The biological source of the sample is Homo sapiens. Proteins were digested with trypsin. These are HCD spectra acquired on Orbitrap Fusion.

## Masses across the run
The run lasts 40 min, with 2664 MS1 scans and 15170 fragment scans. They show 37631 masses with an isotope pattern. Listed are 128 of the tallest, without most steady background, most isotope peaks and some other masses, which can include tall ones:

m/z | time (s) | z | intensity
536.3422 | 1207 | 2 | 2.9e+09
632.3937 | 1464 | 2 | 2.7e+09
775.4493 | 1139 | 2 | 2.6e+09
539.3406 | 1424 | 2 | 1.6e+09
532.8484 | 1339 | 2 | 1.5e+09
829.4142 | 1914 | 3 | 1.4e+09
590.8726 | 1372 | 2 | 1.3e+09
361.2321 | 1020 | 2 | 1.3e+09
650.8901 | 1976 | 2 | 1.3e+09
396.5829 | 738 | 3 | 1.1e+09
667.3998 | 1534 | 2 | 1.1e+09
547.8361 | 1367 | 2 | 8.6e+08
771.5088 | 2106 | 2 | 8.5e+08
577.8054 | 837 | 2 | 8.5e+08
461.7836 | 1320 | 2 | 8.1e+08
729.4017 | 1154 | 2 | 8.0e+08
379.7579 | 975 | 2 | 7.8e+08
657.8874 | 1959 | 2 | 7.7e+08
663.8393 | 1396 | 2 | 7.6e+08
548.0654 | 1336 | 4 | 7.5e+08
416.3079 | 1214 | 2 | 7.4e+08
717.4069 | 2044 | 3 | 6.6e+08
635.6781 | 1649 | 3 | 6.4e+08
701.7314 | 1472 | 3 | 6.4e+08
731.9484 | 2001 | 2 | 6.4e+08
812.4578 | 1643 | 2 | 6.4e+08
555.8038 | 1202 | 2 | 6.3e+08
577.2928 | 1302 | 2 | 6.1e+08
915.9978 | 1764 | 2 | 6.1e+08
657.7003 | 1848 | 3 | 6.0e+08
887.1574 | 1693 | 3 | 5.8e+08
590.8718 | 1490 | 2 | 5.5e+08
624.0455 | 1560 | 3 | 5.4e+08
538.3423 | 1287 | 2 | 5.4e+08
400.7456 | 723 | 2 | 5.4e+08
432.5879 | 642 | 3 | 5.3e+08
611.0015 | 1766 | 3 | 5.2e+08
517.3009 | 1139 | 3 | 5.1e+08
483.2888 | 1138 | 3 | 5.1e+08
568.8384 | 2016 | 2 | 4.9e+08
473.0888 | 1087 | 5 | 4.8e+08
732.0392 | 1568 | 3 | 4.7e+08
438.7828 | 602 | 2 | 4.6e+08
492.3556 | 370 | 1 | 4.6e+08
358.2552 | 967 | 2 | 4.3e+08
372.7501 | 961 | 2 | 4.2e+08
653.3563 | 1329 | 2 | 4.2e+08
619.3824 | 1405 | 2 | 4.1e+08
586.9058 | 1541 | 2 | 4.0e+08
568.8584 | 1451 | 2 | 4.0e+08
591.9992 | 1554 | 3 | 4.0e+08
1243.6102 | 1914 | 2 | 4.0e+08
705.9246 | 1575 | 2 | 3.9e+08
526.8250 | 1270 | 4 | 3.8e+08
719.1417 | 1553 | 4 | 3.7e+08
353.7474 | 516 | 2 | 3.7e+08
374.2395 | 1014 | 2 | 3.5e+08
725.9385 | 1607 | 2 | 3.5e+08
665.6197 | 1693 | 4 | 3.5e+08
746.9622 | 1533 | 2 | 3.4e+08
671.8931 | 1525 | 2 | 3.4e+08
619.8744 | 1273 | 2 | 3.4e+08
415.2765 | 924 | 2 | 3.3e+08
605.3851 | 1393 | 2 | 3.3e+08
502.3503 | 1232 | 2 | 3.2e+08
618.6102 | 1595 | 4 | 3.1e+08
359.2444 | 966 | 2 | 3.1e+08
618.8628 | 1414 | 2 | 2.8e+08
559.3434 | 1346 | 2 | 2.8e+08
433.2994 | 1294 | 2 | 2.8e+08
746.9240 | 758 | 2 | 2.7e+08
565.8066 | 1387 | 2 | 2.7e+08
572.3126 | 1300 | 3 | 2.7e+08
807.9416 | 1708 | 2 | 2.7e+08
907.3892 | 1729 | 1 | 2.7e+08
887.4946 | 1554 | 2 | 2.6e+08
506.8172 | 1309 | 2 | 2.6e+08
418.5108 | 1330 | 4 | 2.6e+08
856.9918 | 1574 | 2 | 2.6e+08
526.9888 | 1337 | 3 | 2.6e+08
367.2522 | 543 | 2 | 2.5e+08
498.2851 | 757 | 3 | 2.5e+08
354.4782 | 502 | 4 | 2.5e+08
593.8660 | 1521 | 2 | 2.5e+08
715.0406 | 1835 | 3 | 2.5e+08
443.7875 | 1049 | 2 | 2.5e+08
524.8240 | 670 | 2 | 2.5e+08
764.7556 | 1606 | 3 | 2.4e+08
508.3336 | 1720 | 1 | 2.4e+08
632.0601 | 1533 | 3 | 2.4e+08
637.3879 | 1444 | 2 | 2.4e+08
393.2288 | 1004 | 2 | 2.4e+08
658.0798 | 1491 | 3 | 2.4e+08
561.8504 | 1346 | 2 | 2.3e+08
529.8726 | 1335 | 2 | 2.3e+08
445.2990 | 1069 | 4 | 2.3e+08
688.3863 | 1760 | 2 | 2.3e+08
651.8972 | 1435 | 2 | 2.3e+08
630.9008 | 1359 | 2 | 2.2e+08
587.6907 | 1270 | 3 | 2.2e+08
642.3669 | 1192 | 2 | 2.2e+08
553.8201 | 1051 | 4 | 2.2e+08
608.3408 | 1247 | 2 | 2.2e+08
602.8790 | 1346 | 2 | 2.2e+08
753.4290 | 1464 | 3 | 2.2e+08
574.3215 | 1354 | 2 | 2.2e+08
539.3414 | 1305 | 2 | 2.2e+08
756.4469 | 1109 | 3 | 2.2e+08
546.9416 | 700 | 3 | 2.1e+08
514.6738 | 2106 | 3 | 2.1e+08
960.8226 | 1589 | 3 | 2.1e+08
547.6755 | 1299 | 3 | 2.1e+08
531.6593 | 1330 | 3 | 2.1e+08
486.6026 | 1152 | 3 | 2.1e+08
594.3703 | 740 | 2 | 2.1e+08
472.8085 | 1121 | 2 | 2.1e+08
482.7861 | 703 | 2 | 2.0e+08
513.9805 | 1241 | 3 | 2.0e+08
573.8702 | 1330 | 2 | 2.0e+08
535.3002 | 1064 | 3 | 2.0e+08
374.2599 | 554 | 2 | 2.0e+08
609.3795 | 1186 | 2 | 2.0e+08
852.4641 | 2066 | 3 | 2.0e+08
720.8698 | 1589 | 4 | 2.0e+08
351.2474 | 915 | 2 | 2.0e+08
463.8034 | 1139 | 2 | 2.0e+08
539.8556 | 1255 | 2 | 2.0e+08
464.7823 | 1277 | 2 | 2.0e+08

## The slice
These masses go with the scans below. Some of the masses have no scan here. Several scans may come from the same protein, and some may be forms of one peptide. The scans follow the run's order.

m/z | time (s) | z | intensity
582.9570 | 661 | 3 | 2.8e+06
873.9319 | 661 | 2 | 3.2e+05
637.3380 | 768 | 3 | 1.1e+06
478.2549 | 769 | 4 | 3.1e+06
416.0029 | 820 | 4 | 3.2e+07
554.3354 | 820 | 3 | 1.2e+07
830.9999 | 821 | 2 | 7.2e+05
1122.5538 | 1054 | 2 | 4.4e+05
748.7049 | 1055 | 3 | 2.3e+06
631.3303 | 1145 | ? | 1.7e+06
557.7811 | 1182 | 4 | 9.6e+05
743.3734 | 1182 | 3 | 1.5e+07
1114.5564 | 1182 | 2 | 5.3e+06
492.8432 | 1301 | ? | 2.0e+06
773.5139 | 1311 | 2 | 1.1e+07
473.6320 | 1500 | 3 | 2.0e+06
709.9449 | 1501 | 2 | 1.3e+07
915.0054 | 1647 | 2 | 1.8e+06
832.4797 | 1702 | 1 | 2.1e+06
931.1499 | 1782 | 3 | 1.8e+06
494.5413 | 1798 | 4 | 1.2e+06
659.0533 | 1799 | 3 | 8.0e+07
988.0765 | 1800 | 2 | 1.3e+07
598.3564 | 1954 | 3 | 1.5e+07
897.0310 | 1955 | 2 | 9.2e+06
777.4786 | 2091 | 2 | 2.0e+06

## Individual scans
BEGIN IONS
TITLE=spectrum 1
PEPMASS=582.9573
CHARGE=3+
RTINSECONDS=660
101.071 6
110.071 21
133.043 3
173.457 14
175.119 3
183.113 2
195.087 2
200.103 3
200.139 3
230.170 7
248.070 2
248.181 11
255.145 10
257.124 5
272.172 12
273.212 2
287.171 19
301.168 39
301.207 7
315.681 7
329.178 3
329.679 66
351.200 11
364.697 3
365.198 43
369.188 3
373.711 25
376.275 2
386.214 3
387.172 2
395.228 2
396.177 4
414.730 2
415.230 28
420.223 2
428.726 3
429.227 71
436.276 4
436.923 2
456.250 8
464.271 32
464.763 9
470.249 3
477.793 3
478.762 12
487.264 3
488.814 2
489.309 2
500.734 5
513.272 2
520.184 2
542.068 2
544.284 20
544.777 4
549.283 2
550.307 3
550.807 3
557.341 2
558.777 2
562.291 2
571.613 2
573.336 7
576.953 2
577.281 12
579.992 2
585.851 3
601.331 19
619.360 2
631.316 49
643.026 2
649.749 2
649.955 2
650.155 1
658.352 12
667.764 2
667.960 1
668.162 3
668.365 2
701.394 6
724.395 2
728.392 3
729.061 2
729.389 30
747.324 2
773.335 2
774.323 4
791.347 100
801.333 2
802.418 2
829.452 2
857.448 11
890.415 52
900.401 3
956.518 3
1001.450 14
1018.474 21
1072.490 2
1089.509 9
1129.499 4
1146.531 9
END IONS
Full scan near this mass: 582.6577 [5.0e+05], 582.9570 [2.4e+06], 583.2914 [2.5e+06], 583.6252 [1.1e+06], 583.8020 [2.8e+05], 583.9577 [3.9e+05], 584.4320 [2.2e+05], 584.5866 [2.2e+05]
Marked peaks: 101.07 is immonium Q, 110.07 is immonium H, 133.04 is immonium C(cam), 175.12 is y1+, 195.09 is int(HG), 200.10 is int(AQ), 230.17 is cleaved tag, 248.07 is int(C(cam)S), 255.15 is y2-NH3+, 257.12 is int(GAQ), 272.17 is y2+, 273.21 is a1+, 301.17 is b3++, 301.21 is b1+, 329.68 is b4++, 365.20 is b5++, 369.19 is y3-NH3+, 386.21 is y3+, 387.17 is y7-H2O++, 396.18 is y7++, 420.22 is b6-H2O++, 429.23 is b6++, 436.28 is a2+, 464.27 is b2+, 470.25 is b7-NH3++, 478.76 is b7++, 487.26 is y4+, 500.73 is y9-H2O++, 544.28 is y5+, 558.78 is b8++, 573.34 is a3+, 576.95 is precursor-H2O+++, 577.28 is precursor-NH3+++, 601.33 is b3+, 631.32 is y6+, 658.35 is b4+, 701.39 is a5+, 729.39 is b5+, 773.34 is y7-H2O+, 774.32 is y7-NH3+, 791.35 is y7+, 829.45 is a6+, 857.45 is b6+, 890.42 is y8+, 956.52 is b7+, 1001.45 is y9-NH3+, 1018.47 is y9+, 1072.49 is y10-NH3+, 1089.51 is y10+, 1129.50 is y11-NH3+, 1146.53 is y11+
Call: (tmt)-AYHGAQVC(cam)SGTNPR [very high, 99%]
Protein: Uncharacterized protein SPEM3 (SPEM3, A0A1B0GUW6)

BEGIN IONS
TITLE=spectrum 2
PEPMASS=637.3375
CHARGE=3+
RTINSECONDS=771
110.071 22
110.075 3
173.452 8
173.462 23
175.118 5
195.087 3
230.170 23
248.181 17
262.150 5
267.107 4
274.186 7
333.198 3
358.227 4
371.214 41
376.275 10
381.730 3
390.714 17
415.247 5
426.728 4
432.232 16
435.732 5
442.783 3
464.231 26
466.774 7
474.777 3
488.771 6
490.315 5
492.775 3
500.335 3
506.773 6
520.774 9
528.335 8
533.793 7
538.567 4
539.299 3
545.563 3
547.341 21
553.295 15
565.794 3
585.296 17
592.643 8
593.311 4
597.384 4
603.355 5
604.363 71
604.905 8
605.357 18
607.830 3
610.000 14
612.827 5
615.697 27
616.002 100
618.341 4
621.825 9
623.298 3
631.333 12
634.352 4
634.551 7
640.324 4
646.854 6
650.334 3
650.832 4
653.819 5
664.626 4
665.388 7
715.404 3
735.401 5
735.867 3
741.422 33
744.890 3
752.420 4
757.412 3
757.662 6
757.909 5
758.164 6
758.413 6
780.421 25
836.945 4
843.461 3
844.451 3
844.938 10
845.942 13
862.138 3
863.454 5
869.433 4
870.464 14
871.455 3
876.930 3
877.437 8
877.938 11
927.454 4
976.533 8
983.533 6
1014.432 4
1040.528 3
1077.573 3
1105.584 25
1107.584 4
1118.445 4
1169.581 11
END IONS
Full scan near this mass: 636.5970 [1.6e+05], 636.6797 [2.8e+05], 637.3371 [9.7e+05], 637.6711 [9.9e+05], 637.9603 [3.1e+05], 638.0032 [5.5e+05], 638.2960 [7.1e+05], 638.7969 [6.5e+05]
Marked peaks: 110.07 is immonium H, 195.09 is int(HG), 230.17 is cleaved tag, 267.11 is int(EH), 333.20 is b4++, 358.23 is b1+, 371.21 is y5++, 376.28 is y1+, 390.71 is b5++, 415.25 is b2+, 426.73 is y6-H2O++, 435.73 is y6++, 464.23 is b6++, 490.32 is y2+, 500.34 is a3+, 520.77 is b7++, 528.34 is b3+, 533.79 is y8-CH4SO++, 547.34 is y3+, 565.79 is y8++, 585.30 is b8++, 604.36 is y4+, 616.00 is precursor-CH4SO+++, 623.30 is y9++, 631.33 is precursor-H2O+++, 653.82 is b9++, 665.39 is b4+, 741.42 is y5+, 752.42 is a5+, 780.42 is b5+, 863.45 is b6-CH4SO+, 870.46 is y6+, 927.45 is b6+, 976.53 is b7-CH4SO+, 983.53 is y7+, 1040.53 is b7+, 1105.58 is b8-CH4SO+, 1169.58 is b8+
Call: (tmt)-QGIHDM(ox)LEHGGNK(tmt) [very high, 99%]
Protein: Parkin coregulated gene protein (PACRG, Q96M98)

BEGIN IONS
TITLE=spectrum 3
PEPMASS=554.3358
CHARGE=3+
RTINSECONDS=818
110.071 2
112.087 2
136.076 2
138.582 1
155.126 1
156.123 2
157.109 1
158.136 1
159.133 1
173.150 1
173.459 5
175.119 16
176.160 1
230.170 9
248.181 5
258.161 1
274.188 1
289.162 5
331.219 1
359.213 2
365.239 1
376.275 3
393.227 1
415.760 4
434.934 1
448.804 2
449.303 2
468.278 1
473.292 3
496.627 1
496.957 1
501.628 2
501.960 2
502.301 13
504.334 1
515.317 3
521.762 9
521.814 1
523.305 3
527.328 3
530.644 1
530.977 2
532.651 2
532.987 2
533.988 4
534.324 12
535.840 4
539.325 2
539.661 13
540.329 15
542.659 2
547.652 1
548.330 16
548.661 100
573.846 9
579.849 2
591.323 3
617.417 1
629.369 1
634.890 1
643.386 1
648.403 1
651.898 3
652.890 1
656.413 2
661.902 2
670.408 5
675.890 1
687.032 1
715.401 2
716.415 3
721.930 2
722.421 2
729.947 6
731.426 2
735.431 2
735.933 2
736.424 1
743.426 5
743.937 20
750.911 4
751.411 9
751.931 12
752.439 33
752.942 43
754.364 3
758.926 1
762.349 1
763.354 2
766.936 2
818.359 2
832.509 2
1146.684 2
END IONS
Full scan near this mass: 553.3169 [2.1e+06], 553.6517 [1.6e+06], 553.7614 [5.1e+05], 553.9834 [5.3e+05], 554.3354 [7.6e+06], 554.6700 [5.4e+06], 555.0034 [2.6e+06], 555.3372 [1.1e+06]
Marked peaks: 112.09 is immonium R-NH3, 157.11 is y1-H2O+, 175.12 is y1+, 230.17 is cleaved tag, 258.16 is b2++, 331.22 is a1+, 359.21 is b1+, 393.23 is y3+, 434.93 is y9+++, 515.32 is b2+, 527.33 is b5-NH3++, 535.84 is b5++, 548.33 is precursor-H2O+++, 548.66 is precursor-NH3+++, 573.85 is y8++, 591.32 is y5+, 634.89 is b7++, 643.39 is y9-NH3++, 651.90 is y9++, 661.90 is b8-NH3++, 670.41 is b8++, 735.43 is b9-NH3++, 735.93 is b9-NH3++ isotope, 743.94 is b9++, 1146.68 is y8+
Call: (tmt)-ERPTK(tmt)PTAFR [very high, 99%]
Protein: Parkin coregulated gene protein (PACRG, Q96M98)

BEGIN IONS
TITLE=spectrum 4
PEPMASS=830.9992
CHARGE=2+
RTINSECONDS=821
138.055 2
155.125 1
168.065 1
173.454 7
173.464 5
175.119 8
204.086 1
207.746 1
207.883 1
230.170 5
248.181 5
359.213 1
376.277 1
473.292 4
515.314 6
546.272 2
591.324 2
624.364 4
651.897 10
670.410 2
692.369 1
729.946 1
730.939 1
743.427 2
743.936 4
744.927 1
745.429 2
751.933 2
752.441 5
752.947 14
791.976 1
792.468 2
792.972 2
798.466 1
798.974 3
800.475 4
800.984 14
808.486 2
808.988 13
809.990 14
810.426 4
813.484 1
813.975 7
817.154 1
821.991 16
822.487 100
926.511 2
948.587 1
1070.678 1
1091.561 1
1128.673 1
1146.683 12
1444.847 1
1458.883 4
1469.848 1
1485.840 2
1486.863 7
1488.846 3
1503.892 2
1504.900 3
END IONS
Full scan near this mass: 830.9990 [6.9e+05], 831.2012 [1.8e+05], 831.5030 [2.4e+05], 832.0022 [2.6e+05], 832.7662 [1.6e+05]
Same neutral mass as scan 3, at another charge and at about the same time. Shared peaks include that scan's b1+, b2+, b8++, b9++, y1+, y5+, y8+ and y9++.
Marked peaks: 175.12 is y1+, 230.17 is cleaved tag, 359.21 is b1+, 515.31 is b2+, 591.32 is y5+, 651.90 is y9++, 670.41 is b8++, 743.94 is b9++, 821.99 is precursor-H2O++, 822.49 is precursor-NH3++, 948.59 is y6+, 1070.68 is b5+, 1128.67 is y8-H2O+, 1146.68 is y8+, 1458.88 is a9+, 1469.85 is b9-NH3+, 1486.86 is b9+
Call: (tmt)-ERPTK(tmt)PTAFR [very high, 98%]
Protein: Parkin coregulated gene protein (PACRG, Q96M98)

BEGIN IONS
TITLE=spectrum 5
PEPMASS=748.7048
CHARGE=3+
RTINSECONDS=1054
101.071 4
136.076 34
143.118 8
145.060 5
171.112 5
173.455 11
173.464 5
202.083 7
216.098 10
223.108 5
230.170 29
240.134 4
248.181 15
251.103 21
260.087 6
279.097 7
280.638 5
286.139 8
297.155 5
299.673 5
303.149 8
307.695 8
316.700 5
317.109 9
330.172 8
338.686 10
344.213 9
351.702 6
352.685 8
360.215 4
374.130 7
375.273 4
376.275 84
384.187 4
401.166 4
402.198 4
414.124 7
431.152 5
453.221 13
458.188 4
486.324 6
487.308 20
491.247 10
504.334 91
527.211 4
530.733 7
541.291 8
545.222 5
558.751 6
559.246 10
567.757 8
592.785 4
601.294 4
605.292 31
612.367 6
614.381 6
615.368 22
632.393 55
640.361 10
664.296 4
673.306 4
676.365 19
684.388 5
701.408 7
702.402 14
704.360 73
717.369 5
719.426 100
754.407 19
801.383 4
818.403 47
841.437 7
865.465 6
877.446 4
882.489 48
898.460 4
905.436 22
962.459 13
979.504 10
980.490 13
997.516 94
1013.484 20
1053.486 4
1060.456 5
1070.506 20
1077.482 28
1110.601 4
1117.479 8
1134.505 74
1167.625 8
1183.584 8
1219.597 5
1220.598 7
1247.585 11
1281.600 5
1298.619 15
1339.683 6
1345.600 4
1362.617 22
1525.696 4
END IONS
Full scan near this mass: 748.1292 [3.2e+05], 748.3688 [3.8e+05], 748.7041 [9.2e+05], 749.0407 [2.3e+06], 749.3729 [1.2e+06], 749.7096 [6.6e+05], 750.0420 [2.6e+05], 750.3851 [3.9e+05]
Marked peaks: 101.07 is immonium Q, 136.08 is immonium Y, 143.12 is int(GI-CO), 145.06 is int(SG), 171.11 is int(GI), 202.08 is int(NS), 216.10 is int(SQ), 223.11 is int(YS-CO), 230.17 is cleaved tag, 251.10 is int(YS), 260.09 is int(SGD), 279.10 is int(DY), 286.14 is int(DGI), 316.70 is y3++, 317.11 is int(SGDG), 344.21 is b1+, 351.70 is y4-NH3++, 360.22 is y4++, 374.13 is int(NSGD), 376.28 is y1+, 401.17 is int(DGID), 486.32 is y2-H2O+, 487.31 is y2-NH3+, 491.25 is b2+, 504.33 is y2+, 541.29 is b3-CH4SO+, 605.29 is b3+, 614.38 is y3-H2O+, 615.37 is y3-NH3+, 632.39 is y3+, 640.36 is b4-CH4SO+, 676.37 is a4+, 701.41 is y4-H2O+, 702.40 is y4-NH3+, 704.36 is b4+, 719.43 is y4+, 754.41 is b5-CH4SO+, 801.38 is b5-NH3+, 818.40 is b5+, 841.44 is b6-CH4SO+, 865.47 is y5-NH3+, 877.45 is a6+, 882.49 is y5+, 898.46 is b7-CH4SO+, 905.44 is b6+, 962.46 is b7+, 979.50 is y6-H2O+, 980.49 is y6-NH3+, 997.52 is y6+, 1013.48 is b8-CH4SO+, 1060.46 is b8-NH3+, 1070.51 is b9-CH4SO+, 1077.48 is b8+, 1110.60 is y7+, 1117.48 is b9-NH3+, 1134.51 is b9+, 1167.63 is y8+, 1183.58 is b10-CH4SO+, 1219.60 is a10+, 1220.60 is a10+ isotope, 1247.59 is b10+, 1298.62 is b11-CH4SO+, 1345.60 is b11-NH3+, 1362.62 is b11+
Call: (tmt)-NM(ox)NVNSGDGIDYSQQK(tmt) [very high, 99%]
Protein: a variant or close relative of Parkin coregulated gene protein (PACRG, Q96M98)

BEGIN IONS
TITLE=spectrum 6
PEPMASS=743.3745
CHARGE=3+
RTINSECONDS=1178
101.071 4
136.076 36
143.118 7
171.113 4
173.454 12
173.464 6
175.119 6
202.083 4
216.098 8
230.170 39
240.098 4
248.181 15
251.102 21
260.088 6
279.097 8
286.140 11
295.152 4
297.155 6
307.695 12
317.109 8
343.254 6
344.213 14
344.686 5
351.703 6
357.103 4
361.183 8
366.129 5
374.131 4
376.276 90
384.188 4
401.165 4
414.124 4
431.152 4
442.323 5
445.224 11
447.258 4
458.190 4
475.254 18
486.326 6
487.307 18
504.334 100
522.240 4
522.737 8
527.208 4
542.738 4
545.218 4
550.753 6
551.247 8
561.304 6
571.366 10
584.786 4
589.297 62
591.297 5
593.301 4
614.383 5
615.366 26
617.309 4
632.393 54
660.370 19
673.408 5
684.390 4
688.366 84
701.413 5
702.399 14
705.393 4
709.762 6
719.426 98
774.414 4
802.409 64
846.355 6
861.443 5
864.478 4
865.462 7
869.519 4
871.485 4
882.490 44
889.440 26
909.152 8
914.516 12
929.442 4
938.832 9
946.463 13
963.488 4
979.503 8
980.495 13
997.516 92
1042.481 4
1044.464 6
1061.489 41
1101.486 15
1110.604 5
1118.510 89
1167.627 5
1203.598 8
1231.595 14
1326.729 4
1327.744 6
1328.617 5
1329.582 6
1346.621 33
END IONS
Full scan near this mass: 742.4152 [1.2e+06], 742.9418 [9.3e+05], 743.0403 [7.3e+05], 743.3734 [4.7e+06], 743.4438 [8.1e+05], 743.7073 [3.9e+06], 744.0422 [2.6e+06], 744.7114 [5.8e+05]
Against scan 5, this peptide measures about 15.99 Da lighter. The peaks in common include that scan's y1+, y2+, y3+, y4+, y5+, y6+, y7+ and y8+. Shifted by that mass: scan 5's b2+ to 475.25, b3+ to 589.30, b4+ to 688.37, b5+ to 802.41, b6+ to 889.44.
Marked peaks: 101.07 is immonium Q, 136.08 is immonium Y, 143.12 is int(GI-CO), 171.11 is int(GI), 202.08 is int(NS), 216.10 is int(SQ), 230.17 is cleaved tag, 251.10 is int(YS), 260.09 is int(SGD), 279.10 is int(DY), 286.14 is int(DGI), 317.11 is int(SGDG), 344.21 is b1+, 351.70 is y4-NH3++, 366.13 is int(DYS), 374.13 is int(NSGD), 376.28 is y1+, 401.17 is int(DGID), 447.26 is a2+, 475.25 is b2+, 486.33 is y2-H2O+, 487.31 is y2-NH3+, 504.33 is y2+, 561.30 is a3+, 589.30 is b3+, 614.38 is y3-H2O+, 615.37 is y3-NH3+, 632.39 is y3+, 660.37 is a4+, 688.37 is b4+, 701.41 is y4-H2O+, 702.40 is y4-NH3+, 719.43 is y4+, 774.41 is a5+, 802.41 is b5+, 861.44 is a6+, 864.48 is y5-H2O+, 865.46 is y5-NH3+, 882.49 is y5+, 889.44 is b6+, 929.44 is b7-NH3+, 946.46 is b7+, 979.50 is y6-H2O+, 980.50 is y6-NH3+, 997.52 is y6+, 1044.46 is b8-NH3+, 1061.49 is b8+, 1101.49 is b9-NH3+, 1110.60 is y7+, 1118.51 is b9+, 1167.63 is y8+, 1203.60 is a10+, 1231.60 is b10+, 1328.62 is b11-H2O+, 1346.62 is b11+
Call: (tmt)-NMNVNSGDGIDYSQQK(tmt) [very high, 99%]
Protein: a variant or close relative of Parkin coregulated gene protein (PACRG, Q96M98)

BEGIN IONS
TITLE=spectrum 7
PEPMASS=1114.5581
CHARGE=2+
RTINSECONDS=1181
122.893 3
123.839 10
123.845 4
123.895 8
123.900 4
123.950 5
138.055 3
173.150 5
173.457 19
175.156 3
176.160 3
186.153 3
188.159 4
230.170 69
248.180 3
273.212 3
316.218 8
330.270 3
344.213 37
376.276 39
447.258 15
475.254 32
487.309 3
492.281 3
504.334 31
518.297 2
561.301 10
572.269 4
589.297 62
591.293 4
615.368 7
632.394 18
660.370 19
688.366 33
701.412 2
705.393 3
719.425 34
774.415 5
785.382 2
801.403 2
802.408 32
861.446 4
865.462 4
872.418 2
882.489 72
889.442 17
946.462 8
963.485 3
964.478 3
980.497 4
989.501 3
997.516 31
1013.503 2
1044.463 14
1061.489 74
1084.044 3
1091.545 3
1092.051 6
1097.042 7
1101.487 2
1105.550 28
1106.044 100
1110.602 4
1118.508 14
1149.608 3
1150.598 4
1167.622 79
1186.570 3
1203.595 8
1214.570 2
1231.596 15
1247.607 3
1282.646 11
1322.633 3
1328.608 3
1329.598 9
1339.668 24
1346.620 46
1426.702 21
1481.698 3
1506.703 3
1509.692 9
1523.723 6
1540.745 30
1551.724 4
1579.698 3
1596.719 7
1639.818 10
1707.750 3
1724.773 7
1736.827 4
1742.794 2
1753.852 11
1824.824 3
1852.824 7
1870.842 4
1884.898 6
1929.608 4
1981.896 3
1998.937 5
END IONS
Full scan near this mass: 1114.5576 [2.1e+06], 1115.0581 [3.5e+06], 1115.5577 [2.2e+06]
The same neutral mass as scan 6, at another charge and at about the same time. Shared peaks include scan 6's y1+, y2+, y3+, y4+, y5+, y6+, y7+ and y8+.
Marked peaks: 230.17 is cleaved tag, 316.22 is a1+, 344.21 is b1+, 376.28 is y1+, 447.26 is a2+, 475.25 is b2+, 487.31 is y2-NH3+, 504.33 is y2+, 561.30 is a3+, 572.27 is b3-NH3+, 589.30 is b3+, 615.37 is y3-NH3+, 632.39 is y3+, 660.37 is a4+, 688.37 is b4+, 701.41 is y4-H2O+, 719.43 is y4+, 774.42 is a5+, 785.38 is b5-NH3+, 802.41 is b5+, 861.45 is a6+, 865.46 is y5-NH3+, 872.42 is b6-NH3+, 882.49 is y5+, 889.44 is b6+, 946.46 is b7+, 980.50 is y6-NH3+, 997.52 is y6+, 1044.46 is b8-NH3+, 1061.49 is b8+, 1101.49 is b9-NH3+, 1105.55 is precursor-H2O++, 1106.04 is precursor-NH3++, 1110.60 is y7+, 1118.51 is b9+, 1149.61 is y8-H2O+, 1150.60 is y8-NH3+, 1167.62 is y8+, 1203.60 is a10+, 1214.57 is b10-NH3+, 1231.60 is b10+, 1282.65 is y9+, 1322.63 is y10-NH3+, 1328.61 is b11-H2O+, 1329.60 is b11-NH3+, 1339.67 is y10+, 1346.62 is b11+, 1426.70 is y11+, 1481.70 is a12+, 1509.69 is b12+, 1523.72 is y12-NH3+, 1540.75 is y12+, 1579.70 is b13-NH3+, 1596.72 is b13+, 1639.82 is y13+, 1707.75 is b14-NH3+, 1724.77 is b14+, 1736.83 is y14-NH3+, 1753.85 is y14+, 1852.82 is b15+, 1884.90 is y15+
Call: (tmt)-NMNVNSGDGIDYSQQK(tmt) [very high, 99%]
Protein: a variant or close relative of Parkin coregulated gene protein (PACRG, Q96M98)

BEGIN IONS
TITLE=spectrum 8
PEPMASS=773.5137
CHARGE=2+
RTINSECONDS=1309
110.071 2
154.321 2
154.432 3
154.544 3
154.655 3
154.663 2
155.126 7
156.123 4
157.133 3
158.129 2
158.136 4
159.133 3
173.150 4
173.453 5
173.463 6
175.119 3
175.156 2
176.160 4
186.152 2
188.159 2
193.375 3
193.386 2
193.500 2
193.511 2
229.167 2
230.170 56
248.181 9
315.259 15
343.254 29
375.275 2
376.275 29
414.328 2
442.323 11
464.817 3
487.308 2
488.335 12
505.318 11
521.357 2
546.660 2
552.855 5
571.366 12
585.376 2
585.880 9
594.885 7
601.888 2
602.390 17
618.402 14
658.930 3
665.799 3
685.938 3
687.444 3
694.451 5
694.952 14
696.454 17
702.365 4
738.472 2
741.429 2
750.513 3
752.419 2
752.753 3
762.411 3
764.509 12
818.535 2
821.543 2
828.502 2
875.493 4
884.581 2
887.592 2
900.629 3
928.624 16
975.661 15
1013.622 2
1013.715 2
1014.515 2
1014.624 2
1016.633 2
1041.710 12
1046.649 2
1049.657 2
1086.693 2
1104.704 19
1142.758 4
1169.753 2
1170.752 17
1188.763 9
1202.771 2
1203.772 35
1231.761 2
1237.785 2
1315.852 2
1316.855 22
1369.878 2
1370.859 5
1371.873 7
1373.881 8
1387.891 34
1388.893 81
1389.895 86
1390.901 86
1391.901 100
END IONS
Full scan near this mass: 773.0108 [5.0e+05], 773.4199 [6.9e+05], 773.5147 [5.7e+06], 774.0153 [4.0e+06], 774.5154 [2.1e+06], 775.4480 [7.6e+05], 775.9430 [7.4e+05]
Marked peaks: 230.17 is cleaved tag, 315.26 is a1+, 343.25 is b1+, 376.28 is y1+, 414.33 is a2+, 442.32 is b2+, 464.82 is b4++, 487.31 is y2-H2O+, 488.34 is y4++, 505.32 is y2+, 521.36 is b5++, 552.86 is y5++, 571.37 is b3+, 585.88 is b6++, 602.39 is y6++, 618.40 is y3+, 764.51 is precursor-H2O++, 900.63 is a4+, 928.62 is b4+, 975.66 is y4+, 1013.72 is a5+, 1041.71 is b5+, 1086.69 is y5-H2O+, 1104.70 is y5+, 1142.76 is a6+, 1170.75 is b6+, 1203.77 is y6+
Call: (tmt)-IVEK(tmt)LEK(tmt) [low, 60%] or (tmt)-LVEK(tmt)LEK(tmt) [very low, 35%]
I/L variants: identical fragment masses.
Protein: Trifunctional enzyme subunit alpha, mitochondrial (HADHA, P40939) (or a close relative)

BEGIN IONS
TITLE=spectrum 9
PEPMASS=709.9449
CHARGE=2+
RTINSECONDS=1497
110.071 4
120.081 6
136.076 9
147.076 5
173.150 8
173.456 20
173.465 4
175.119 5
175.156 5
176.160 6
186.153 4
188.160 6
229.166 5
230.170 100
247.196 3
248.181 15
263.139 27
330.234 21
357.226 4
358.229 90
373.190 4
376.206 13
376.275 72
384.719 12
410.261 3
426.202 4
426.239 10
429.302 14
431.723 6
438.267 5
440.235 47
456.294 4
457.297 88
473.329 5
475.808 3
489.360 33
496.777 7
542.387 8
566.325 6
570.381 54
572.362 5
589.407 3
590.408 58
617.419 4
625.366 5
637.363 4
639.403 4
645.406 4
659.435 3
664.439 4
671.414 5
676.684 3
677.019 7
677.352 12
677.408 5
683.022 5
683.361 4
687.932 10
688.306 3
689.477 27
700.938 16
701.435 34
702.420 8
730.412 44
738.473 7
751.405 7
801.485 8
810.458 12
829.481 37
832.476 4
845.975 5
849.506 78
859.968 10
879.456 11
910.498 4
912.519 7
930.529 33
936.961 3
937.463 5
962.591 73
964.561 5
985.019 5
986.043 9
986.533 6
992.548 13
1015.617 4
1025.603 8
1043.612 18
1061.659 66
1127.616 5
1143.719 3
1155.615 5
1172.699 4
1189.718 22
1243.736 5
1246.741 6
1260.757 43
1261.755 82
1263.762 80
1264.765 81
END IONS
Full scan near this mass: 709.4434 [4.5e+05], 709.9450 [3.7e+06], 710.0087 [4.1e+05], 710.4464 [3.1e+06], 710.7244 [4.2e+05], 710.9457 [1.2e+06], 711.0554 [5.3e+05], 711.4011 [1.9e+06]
Marked peaks: 230.17 is cleaved tag, 330.23 is a1+, 358.23 is b1+, 373.19 is int(VIC(cam)), 376.28 is y1+, 429.30 is a2+, 457.30 is b2+, 489.36 is y2+, 542.39 is a3+, 570.38 is b3+, 590.41 is y3+, 689.48 is y4+, 700.94 is precursor-H2O++, 701.44 is precursor-NH3++, 702.42 is a4+, 730.41 is b4+, 801.49 is a5+, 829.48 is b5+, 832.48 is y5-NH3+, 849.51 is y5+, 912.52 is b6-H2O+, 930.53 is b6+, 962.59 is y6+, 1015.62 is a7+, 1025.60 is b7-H2O+, 1043.61 is b7+, 1061.66 is y7+
Call: (tmt)-QVIC(cam)VTLK(tmt) [very high, 99%]
Protein: Parkin coregulated gene protein (PACRG, Q96M98)

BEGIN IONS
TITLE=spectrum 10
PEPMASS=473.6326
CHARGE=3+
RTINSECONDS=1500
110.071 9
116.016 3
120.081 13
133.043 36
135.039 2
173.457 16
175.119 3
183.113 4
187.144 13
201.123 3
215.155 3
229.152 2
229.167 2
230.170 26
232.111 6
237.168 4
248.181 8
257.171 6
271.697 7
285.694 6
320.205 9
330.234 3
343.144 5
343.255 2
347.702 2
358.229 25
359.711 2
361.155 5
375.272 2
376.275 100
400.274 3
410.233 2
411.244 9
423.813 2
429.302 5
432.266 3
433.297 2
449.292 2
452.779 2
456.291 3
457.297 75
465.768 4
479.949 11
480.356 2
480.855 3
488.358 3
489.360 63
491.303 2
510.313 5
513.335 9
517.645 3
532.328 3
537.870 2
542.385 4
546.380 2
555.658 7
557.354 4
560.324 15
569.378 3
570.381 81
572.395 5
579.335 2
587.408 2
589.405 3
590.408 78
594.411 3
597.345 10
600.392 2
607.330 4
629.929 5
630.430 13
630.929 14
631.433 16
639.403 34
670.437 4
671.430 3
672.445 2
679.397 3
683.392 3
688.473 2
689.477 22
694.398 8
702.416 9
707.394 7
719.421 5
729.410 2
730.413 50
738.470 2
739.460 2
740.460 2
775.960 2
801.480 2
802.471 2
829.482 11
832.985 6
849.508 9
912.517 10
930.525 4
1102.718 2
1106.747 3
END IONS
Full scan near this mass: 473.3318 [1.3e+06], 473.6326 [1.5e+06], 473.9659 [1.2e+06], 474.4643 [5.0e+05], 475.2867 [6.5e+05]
The same neutral mass as scan 9, at another charge and at about the same time. The peaks in common include that scan's b4+, b5+, b6+, y1+, y2+, y3+, y4+ and y5+.
Marked peaks: 133.04 is immonium C(cam), 183.11 is int(VT-H2O), 201.12 is int(VT), 230.17 is cleaved tag, 330.23 is a1+, 343.14 is int(C(cam)VT-H2O), 358.23 is b1+, 361.16 is int(C(cam)VT), 376.28 is y1+, 429.30 is a2+, 457.30 is b2+, 489.36 is y2+, 542.39 is a3+, 570.38 is b3+, 572.40 is y3-H2O+, 590.41 is y3+, 672.45 is y4-NH3+, 689.48 is y4+, 702.42 is a4+, 730.41 is b4+, 801.48 is a5+, 829.48 is b5+, 849.51 is y5+, 912.52 is b6-H2O+, 930.53 is b6+
Call: (tmt)-QVIC(cam)VTLK(tmt) [very high, 99%]
Protein: Parkin coregulated gene protein (PACRG, Q96M98)

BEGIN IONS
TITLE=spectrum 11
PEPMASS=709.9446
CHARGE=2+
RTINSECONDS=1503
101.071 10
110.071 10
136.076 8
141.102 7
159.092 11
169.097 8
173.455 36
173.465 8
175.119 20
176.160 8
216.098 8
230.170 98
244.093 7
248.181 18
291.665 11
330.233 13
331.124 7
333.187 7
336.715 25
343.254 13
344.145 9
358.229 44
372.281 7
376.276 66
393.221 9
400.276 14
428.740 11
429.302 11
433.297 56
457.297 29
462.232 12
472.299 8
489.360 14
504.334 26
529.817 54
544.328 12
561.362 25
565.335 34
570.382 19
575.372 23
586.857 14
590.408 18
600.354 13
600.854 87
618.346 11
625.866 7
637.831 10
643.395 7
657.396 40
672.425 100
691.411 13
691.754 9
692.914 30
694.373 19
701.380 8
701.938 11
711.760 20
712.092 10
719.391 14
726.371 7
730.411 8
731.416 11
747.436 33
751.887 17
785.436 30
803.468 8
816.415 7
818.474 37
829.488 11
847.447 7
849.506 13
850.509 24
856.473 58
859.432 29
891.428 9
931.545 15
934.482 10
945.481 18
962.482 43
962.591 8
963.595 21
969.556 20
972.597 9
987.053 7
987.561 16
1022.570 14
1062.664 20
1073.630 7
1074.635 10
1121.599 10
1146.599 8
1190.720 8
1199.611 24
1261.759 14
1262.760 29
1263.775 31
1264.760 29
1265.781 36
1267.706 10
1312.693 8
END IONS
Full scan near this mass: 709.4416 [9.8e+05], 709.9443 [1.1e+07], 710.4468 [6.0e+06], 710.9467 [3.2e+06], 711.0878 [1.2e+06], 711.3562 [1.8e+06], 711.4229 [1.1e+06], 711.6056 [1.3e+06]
Same precursor as scan 9 and at about the same time. Shared peaks include that scan's b3+, b4+, b5+, y1+, y2+, y3+, y5+ and y6+.
Marked peaks: 101.07 is immonium Q, 230.17 is cleaved tag, 330.23 is a1+, 358.23 is b1+, 376.28 is y1+, 429.30 is a2+, 457.30 is b2+, 489.36 is y2+, 570.38 is b3+, 590.41 is y3+, 730.41 is b4+, 829.49 is b5+, 849.51 is y5+, 962.59 is y6+
Call: (tmt)-QVIC(cam)VTLK(tmt) [high, 90%]
Protein: Parkin coregulated gene protein (PACRG, Q96M98)

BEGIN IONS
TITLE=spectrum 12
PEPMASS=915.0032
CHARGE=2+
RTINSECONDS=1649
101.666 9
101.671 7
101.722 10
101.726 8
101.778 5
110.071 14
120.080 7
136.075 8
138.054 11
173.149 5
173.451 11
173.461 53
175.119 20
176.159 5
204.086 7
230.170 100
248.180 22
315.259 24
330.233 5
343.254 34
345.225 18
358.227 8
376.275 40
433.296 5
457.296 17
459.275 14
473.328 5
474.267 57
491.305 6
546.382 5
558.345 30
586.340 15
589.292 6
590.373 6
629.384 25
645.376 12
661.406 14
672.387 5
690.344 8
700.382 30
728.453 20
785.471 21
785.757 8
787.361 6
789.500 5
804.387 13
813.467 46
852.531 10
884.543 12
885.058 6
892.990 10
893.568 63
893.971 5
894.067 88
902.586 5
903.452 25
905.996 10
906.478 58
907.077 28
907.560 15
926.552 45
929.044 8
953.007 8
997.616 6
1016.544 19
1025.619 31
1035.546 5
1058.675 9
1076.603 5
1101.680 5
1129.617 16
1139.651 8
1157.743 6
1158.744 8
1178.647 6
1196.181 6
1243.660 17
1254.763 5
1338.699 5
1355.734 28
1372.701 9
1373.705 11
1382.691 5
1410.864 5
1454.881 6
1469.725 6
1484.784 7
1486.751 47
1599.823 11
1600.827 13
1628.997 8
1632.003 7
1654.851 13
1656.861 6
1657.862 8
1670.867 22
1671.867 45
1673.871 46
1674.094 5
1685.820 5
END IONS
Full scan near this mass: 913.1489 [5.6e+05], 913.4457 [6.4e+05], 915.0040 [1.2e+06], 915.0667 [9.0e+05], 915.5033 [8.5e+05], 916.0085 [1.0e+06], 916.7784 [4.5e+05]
Marked peaks: 175.12 is y1+, 230.17 is cleaved tag, 315.26 is a1+, 343.25 is b1+, 345.23 is y3+, 457.30 is b2+, 474.27 is y4+, 558.35 is a3+, 586.34 is b3+, 589.29 is y5+, 672.39 is a4+, 690.34 is y6+, 700.38 is b4+, 785.47 is a5+, 787.36 is y7-NH3+, 804.39 is y7+, 813.47 is b5+, 903.45 is y8+, 906.00 is precursor-H2O++, 906.48 is precursor-NH3++, 926.55 is b6+, 1016.54 is y9+, 1025.62 is b7+, 1129.62 is y10+, 1139.65 is b8+, 1243.66 is y11+, 1338.70 is b10-NH3+, 1355.73 is b10+, 1372.70 is y12+, 1373.71 is y12+ isotope, 1469.73 is y13-NH3+, 1484.78 is b11+, 1486.75 is y13+
Call: (tmt)-INENLIVNTDELGR [very high, 99%]
Protein: T-complex protein 1 subunit alpha (TCP1, P17987)

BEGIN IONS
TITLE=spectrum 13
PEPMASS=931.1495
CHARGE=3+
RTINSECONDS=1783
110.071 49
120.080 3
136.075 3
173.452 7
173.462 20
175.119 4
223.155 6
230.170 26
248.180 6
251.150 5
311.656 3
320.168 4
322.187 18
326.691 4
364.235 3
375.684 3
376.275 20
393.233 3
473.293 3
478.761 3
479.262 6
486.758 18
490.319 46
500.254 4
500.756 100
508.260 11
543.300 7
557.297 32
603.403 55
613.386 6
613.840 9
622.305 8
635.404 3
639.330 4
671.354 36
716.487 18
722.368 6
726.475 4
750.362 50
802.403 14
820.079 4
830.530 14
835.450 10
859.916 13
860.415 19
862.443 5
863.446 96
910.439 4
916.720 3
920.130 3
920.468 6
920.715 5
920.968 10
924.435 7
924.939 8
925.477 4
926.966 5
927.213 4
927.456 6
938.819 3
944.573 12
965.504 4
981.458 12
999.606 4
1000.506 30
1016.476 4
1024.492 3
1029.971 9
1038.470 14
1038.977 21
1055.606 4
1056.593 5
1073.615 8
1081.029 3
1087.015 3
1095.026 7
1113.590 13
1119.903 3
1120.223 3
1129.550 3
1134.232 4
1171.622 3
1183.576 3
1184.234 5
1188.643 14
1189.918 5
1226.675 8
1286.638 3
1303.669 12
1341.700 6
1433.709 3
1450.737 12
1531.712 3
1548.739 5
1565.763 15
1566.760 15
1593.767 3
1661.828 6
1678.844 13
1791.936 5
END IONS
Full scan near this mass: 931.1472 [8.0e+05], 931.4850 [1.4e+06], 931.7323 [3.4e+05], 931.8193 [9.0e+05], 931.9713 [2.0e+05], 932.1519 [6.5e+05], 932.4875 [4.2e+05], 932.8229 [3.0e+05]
Marked peaks: 110.07 is immonium H, 120.08 is immonium F, 136.08 is immonium Y, 223.16 is int(IH-CO), 230.17 is cleaved tag, 251.15 is int(IH), 364.24 is int(IHI), 376.28 is y1+, 393.23 is b1+, 473.29 is y2-NH3+, 479.26 is int(HIID), 490.32 is y2+, 500.76 is b6++, 508.26 is b2+, 557.30 is b7++, 603.40 is y3+, 613.84 is b8++, 622.31 is b3+, 671.35 is b9++, 716.49 is y4+, 722.37 is a4+, 750.36 is b4+, 802.40 is b11++, 830.53 is y5+, 835.45 is a5+, 859.92 is b12++, 860.42 is b12++ isotope, 863.45 is b5+, 924.44 is b13++, 924.94 is b13++ isotope, 925.48 is precursor-NH3+++, 944.57 is y6+, 981.46 is b14++, 1000.51 is b6+, 1029.97 is b15-NH3++, 1038.47 is b15++, 1038.98 is b15++ isotope, 1055.61 is y7-H2O+, 1056.59 is y7-NH3+, 1073.62 is y7+, 1095.03 is b16++, 1113.59 is b7+, 1171.62 is y8-NH3+, 1188.64 is y8+, 1226.68 is b8+, 1286.64 is y9-NH3+, 1303.67 is y9+, 1341.70 is b9+, 1433.71 is y10-NH3+, 1450.74 is y10+, 1548.74 is y11-NH3+, 1565.76 is y11+, 1566.76 is y11+ isotope, 1661.83 is y12-NH3+, 1678.84 is y12+, 1791.94 is y13+
Call: (tmt)-YDNQIHIIDFDDENNIINK(tmt) [very high, 99%]
Protein: EARP and GARP complex-interacting protein 1 (EIPR1, Q53HC9)

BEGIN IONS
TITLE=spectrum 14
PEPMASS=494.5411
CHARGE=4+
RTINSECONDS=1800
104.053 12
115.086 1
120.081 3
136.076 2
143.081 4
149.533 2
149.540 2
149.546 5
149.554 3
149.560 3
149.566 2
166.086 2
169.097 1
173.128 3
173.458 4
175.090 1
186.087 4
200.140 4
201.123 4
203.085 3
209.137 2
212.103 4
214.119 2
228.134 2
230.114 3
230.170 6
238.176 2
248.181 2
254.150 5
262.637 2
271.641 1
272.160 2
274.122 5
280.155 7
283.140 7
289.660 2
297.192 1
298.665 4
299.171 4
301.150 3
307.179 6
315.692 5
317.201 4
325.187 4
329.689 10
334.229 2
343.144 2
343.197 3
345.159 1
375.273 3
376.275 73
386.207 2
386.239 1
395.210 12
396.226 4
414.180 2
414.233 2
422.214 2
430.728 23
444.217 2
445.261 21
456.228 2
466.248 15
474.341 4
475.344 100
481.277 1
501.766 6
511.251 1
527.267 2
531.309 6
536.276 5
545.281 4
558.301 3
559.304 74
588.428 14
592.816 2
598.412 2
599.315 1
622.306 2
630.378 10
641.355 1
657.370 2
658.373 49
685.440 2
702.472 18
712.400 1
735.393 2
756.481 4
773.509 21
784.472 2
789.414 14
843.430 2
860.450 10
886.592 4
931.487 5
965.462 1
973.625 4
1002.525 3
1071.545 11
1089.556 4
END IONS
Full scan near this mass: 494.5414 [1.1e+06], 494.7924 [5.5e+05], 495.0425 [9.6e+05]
Marked peaks: 104.05 is immonium M, 115.09 is int(AA-CO), 143.08 is int(AA), 173.13 is int(SI-CO), 175.09 is int(MA-CO), 186.09 is int(AN), 200.14 is int(NI-CO), 201.12 is int(SI), 203.09 is int(MA), 212.10 is int(AAS-H2O), 214.12 is int(NV), 228.13 is int(NI), 230.11 is int(AAS), 230.17 is cleaved tag, 238.18 is y2++, 254.15 is int(ASI-H2O), 272.16 is int(ASI), 274.12 is int(MAA), 299.17 is int(IAN), 301.15 is int(AAAS), 317.20 is b1+, 343.20 is int(AASI), 345.16 is int(NVM), 376.28 is y1+, 386.21 is int(SIAN), 445.26 is b2+, 475.34 is y2+, 531.31 is a3+, 559.30 is b3+, 588.43 is y3+, 630.38 is a4+, 658.37 is b4+, 685.44 is y4-NH3+, 702.47 is y4+, 756.48 is y5-NH3+, 773.51 is y5+, 789.41 is b5+, 843.43 is b6-NH3+, 860.45 is b6+, 886.59 is y6+, 931.49 is b7+, 973.63 is y7+, 1002.53 is b8+, 1071.55 is b9-H2O+, 1089.56 is b9+
Call: (tmt)-SQNVMAAASIANIVK(tmt) [very high, 99%]
Protein: T-complex protein 1 subunit alpha (TCP1, P17987)

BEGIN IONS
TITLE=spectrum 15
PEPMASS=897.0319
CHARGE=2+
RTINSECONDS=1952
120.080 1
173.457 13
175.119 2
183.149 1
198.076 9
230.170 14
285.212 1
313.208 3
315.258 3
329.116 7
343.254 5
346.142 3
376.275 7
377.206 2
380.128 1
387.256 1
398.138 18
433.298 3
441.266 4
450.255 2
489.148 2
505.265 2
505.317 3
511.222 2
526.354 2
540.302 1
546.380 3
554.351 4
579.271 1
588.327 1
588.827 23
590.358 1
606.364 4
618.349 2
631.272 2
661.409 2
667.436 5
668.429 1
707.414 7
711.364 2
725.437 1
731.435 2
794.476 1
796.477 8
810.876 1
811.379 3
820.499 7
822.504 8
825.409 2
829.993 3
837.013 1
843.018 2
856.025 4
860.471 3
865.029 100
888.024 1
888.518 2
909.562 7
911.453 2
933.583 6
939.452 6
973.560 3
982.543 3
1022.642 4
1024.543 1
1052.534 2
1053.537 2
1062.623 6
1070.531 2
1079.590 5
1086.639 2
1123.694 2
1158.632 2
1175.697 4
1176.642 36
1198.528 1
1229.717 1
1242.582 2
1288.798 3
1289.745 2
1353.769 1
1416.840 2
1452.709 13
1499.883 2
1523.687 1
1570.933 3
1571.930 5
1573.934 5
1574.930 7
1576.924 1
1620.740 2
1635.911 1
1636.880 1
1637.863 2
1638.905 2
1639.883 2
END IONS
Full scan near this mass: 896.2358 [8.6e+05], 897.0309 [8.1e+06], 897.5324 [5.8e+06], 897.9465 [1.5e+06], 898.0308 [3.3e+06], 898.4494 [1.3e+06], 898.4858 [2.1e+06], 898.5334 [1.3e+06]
Marked peaks: 230.17 is cleaved tag, 376.28 is y1+, 377.21 is b1+, 441.27 is b2-CH4SO+, 505.27 is b2+, 505.32 is y2+, 554.35 is b3-CH4SO+, 590.36 is a3+, 606.36 is y3+, 618.35 is b3+, 667.44 is b4-CH4SO+, 707.41 is y4+, 731.44 is b4+, 796.48 is b5-CH4SO+, 820.50 is y5+, 860.47 is b5+, 865.03 is precursor-CH4SO++, 888.02 is precursor-H2O++, 888.52 is precursor-NH3++, 909.56 is b6-CH4SO+, 933.58 is y6+, 973.56 is b6+, 1022.64 is b7-CH4SO+, 1062.62 is y7+, 1086.64 is b7+, 1123.69 is b8-CH4SO+, 1175.70 is y8+, 1288.80 is y9+, 1416.84 is y10+
Call: (tmt)-M(ox)QLLEIITTEK(tmt) [high, 90%]
Protein: Trifunctional enzyme subunit alpha, mitochondrial (HADHA, P40939)
Probably mixed in: (tmt)-LPIGDVATQYFADR (2+), giving 175.12 is y1+, 725.44 is b5+, 1070.53 is y9+, 1242.58 is y11+, 1452.71 is y13+

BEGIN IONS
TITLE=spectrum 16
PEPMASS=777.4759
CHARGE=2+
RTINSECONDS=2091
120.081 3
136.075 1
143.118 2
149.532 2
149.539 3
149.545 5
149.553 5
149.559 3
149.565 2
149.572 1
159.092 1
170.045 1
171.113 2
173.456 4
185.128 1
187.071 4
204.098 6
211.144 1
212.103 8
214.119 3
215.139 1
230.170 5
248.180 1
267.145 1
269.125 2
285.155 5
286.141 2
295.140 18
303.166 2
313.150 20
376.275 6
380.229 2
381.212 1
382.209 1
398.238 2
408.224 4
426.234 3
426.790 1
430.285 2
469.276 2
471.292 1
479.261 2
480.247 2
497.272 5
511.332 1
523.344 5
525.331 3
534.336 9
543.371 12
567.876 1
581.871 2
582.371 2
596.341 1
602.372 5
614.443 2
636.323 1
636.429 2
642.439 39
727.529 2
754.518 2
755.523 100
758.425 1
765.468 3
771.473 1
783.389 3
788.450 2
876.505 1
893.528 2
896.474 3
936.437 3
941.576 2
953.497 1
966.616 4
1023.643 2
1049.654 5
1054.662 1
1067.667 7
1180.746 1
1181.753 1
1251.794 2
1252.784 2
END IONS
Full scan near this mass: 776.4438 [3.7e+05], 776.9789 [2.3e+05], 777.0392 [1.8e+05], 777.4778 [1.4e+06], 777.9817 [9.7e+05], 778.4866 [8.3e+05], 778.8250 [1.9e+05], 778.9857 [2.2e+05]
Marked peaks: 143.12 is int(AV-CO), 171.11 is int(AV), 185.13 is int(LA), 187.07 is y2-NH3+, 204.10 is y2+, 211.14 is int(IP), 212.10 is int(PN), 214.12 is int(VN), 215.14 is int(TL), 230.17 is cleaved tag, 285.16 is y3-H2O+, 286.14 is y3-NH3+, 295.14 is int(PNT-H2O), 303.17 is y3+, 313.15 is int(PNT), 398.24 is int(LAVN), 426.23 is int(IPNT), 430.29 is b2+, 497.27 is int(PNTLA), 543.37 is b3+, 596.34 is int(PNTLAV), 614.44 is a4+, 642.44 is b4+, 727.53 is a5+, 755.52 is b5+, 966.62 is b7+, 1049.65 is b8-H2O+, 1067.67 is b8+, 1180.75 is b9+, 1181.75 is b9+ isotope, 1251.79 is b10+
Call: (tmt)-SLLVIPNTLAVNA [very high, 99%]
Protein: T-complex protein 1 subunit alpha (TCP1, P17987)

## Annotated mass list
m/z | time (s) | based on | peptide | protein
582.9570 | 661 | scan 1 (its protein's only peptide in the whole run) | (tmt)-AYHGAQVC(cam)SGTNPR | SPEM3 (rests on one peptide)
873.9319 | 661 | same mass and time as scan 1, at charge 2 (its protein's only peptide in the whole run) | (tmt)-AYHGAQVC(cam)SGTNPR | SPEM3 (rests on one peptide)
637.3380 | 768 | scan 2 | (tmt)-QGIHDM(ox)LEHGGNK(tmt) | PACRG
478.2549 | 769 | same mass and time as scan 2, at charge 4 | (tmt)-QGIHDM(ox)LEHGGNK(tmt) | PACRG
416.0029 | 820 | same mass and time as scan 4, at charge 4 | (tmt)-ERPTK(tmt)PTAFR | PACRG
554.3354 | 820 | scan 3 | (tmt)-ERPTK(tmt)PTAFR | PACRG
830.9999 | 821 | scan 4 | (tmt)-ERPTK(tmt)PTAFR | PACRG
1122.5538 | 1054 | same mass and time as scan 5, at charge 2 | (tmt)-NM(ox)NVNSGDGIDYSQQK(tmt) | a variant or close relative of PACRG
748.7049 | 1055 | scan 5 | (tmt)-NM(ox)NVNSGDGIDYSQQK(tmt) | a variant or close relative of PACRG
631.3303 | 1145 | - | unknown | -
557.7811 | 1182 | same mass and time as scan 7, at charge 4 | (tmt)-NMNVNSGDGIDYSQQK(tmt) | a variant or close relative of PACRG
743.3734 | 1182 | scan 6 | (tmt)-NMNVNSGDGIDYSQQK(tmt) | a variant or close relative of PACRG
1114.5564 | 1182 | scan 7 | (tmt)-NMNVNSGDGIDYSQQK(tmt) | a variant or close relative of PACRG
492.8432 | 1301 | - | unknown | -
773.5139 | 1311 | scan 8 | (tmt)-IVEK(tmt)LEK(tmt) (I or L uncertain) | HADHA (or a close relative)
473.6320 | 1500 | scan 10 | (tmt)-QVIC(cam)VTLK(tmt) | PACRG
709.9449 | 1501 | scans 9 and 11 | (tmt)-QVIC(cam)VTLK(tmt) | PACRG
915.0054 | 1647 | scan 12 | (tmt)-INENLIVNTDELGR | TCP1
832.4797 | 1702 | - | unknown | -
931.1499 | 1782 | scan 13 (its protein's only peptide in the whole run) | (tmt)-YDNQIHIIDFDDENNIINK(tmt) | EIPR1 (rests on one peptide)
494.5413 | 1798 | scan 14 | (tmt)-SQNVMAAASIANIVK(tmt) | TCP1
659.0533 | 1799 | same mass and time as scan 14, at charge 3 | (tmt)-SQNVMAAASIANIVK(tmt) | TCP1
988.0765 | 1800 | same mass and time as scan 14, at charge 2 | (tmt)-SQNVMAAASIANIVK(tmt) | TCP1
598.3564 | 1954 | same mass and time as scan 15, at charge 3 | (tmt)-M(ox)QLLEIITTEK(tmt) | HADHA
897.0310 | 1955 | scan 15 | (tmt)-M(ox)QLLEIITTEK(tmt) | HADHA
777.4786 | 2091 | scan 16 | (tmt)-SLLVIPNTLAVNA | TCP1

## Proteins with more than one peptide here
- Scans 2, 3, 4, 5, 6, 7, 9, 10 and 11: 4 peptides of Parkin coregulated gene protein (PACRG, Q96M98) or of its close relatives.
- Scans 8 and 15: 2 peptides of Trifunctional enzyme subunit alpha, mitochondrial (HADHA, P40939). These scans cover residues 126-132 and 506-516 of its 763 residues. 1 of the peptides could also come from a close relative.
- Scans 12, 14 and 16: 3 peptides of T-complex protein 1 subunit alpha (TCP1, P17987). These scans cover residues 19-33, 132-145 and 444-456 of its 556 residues.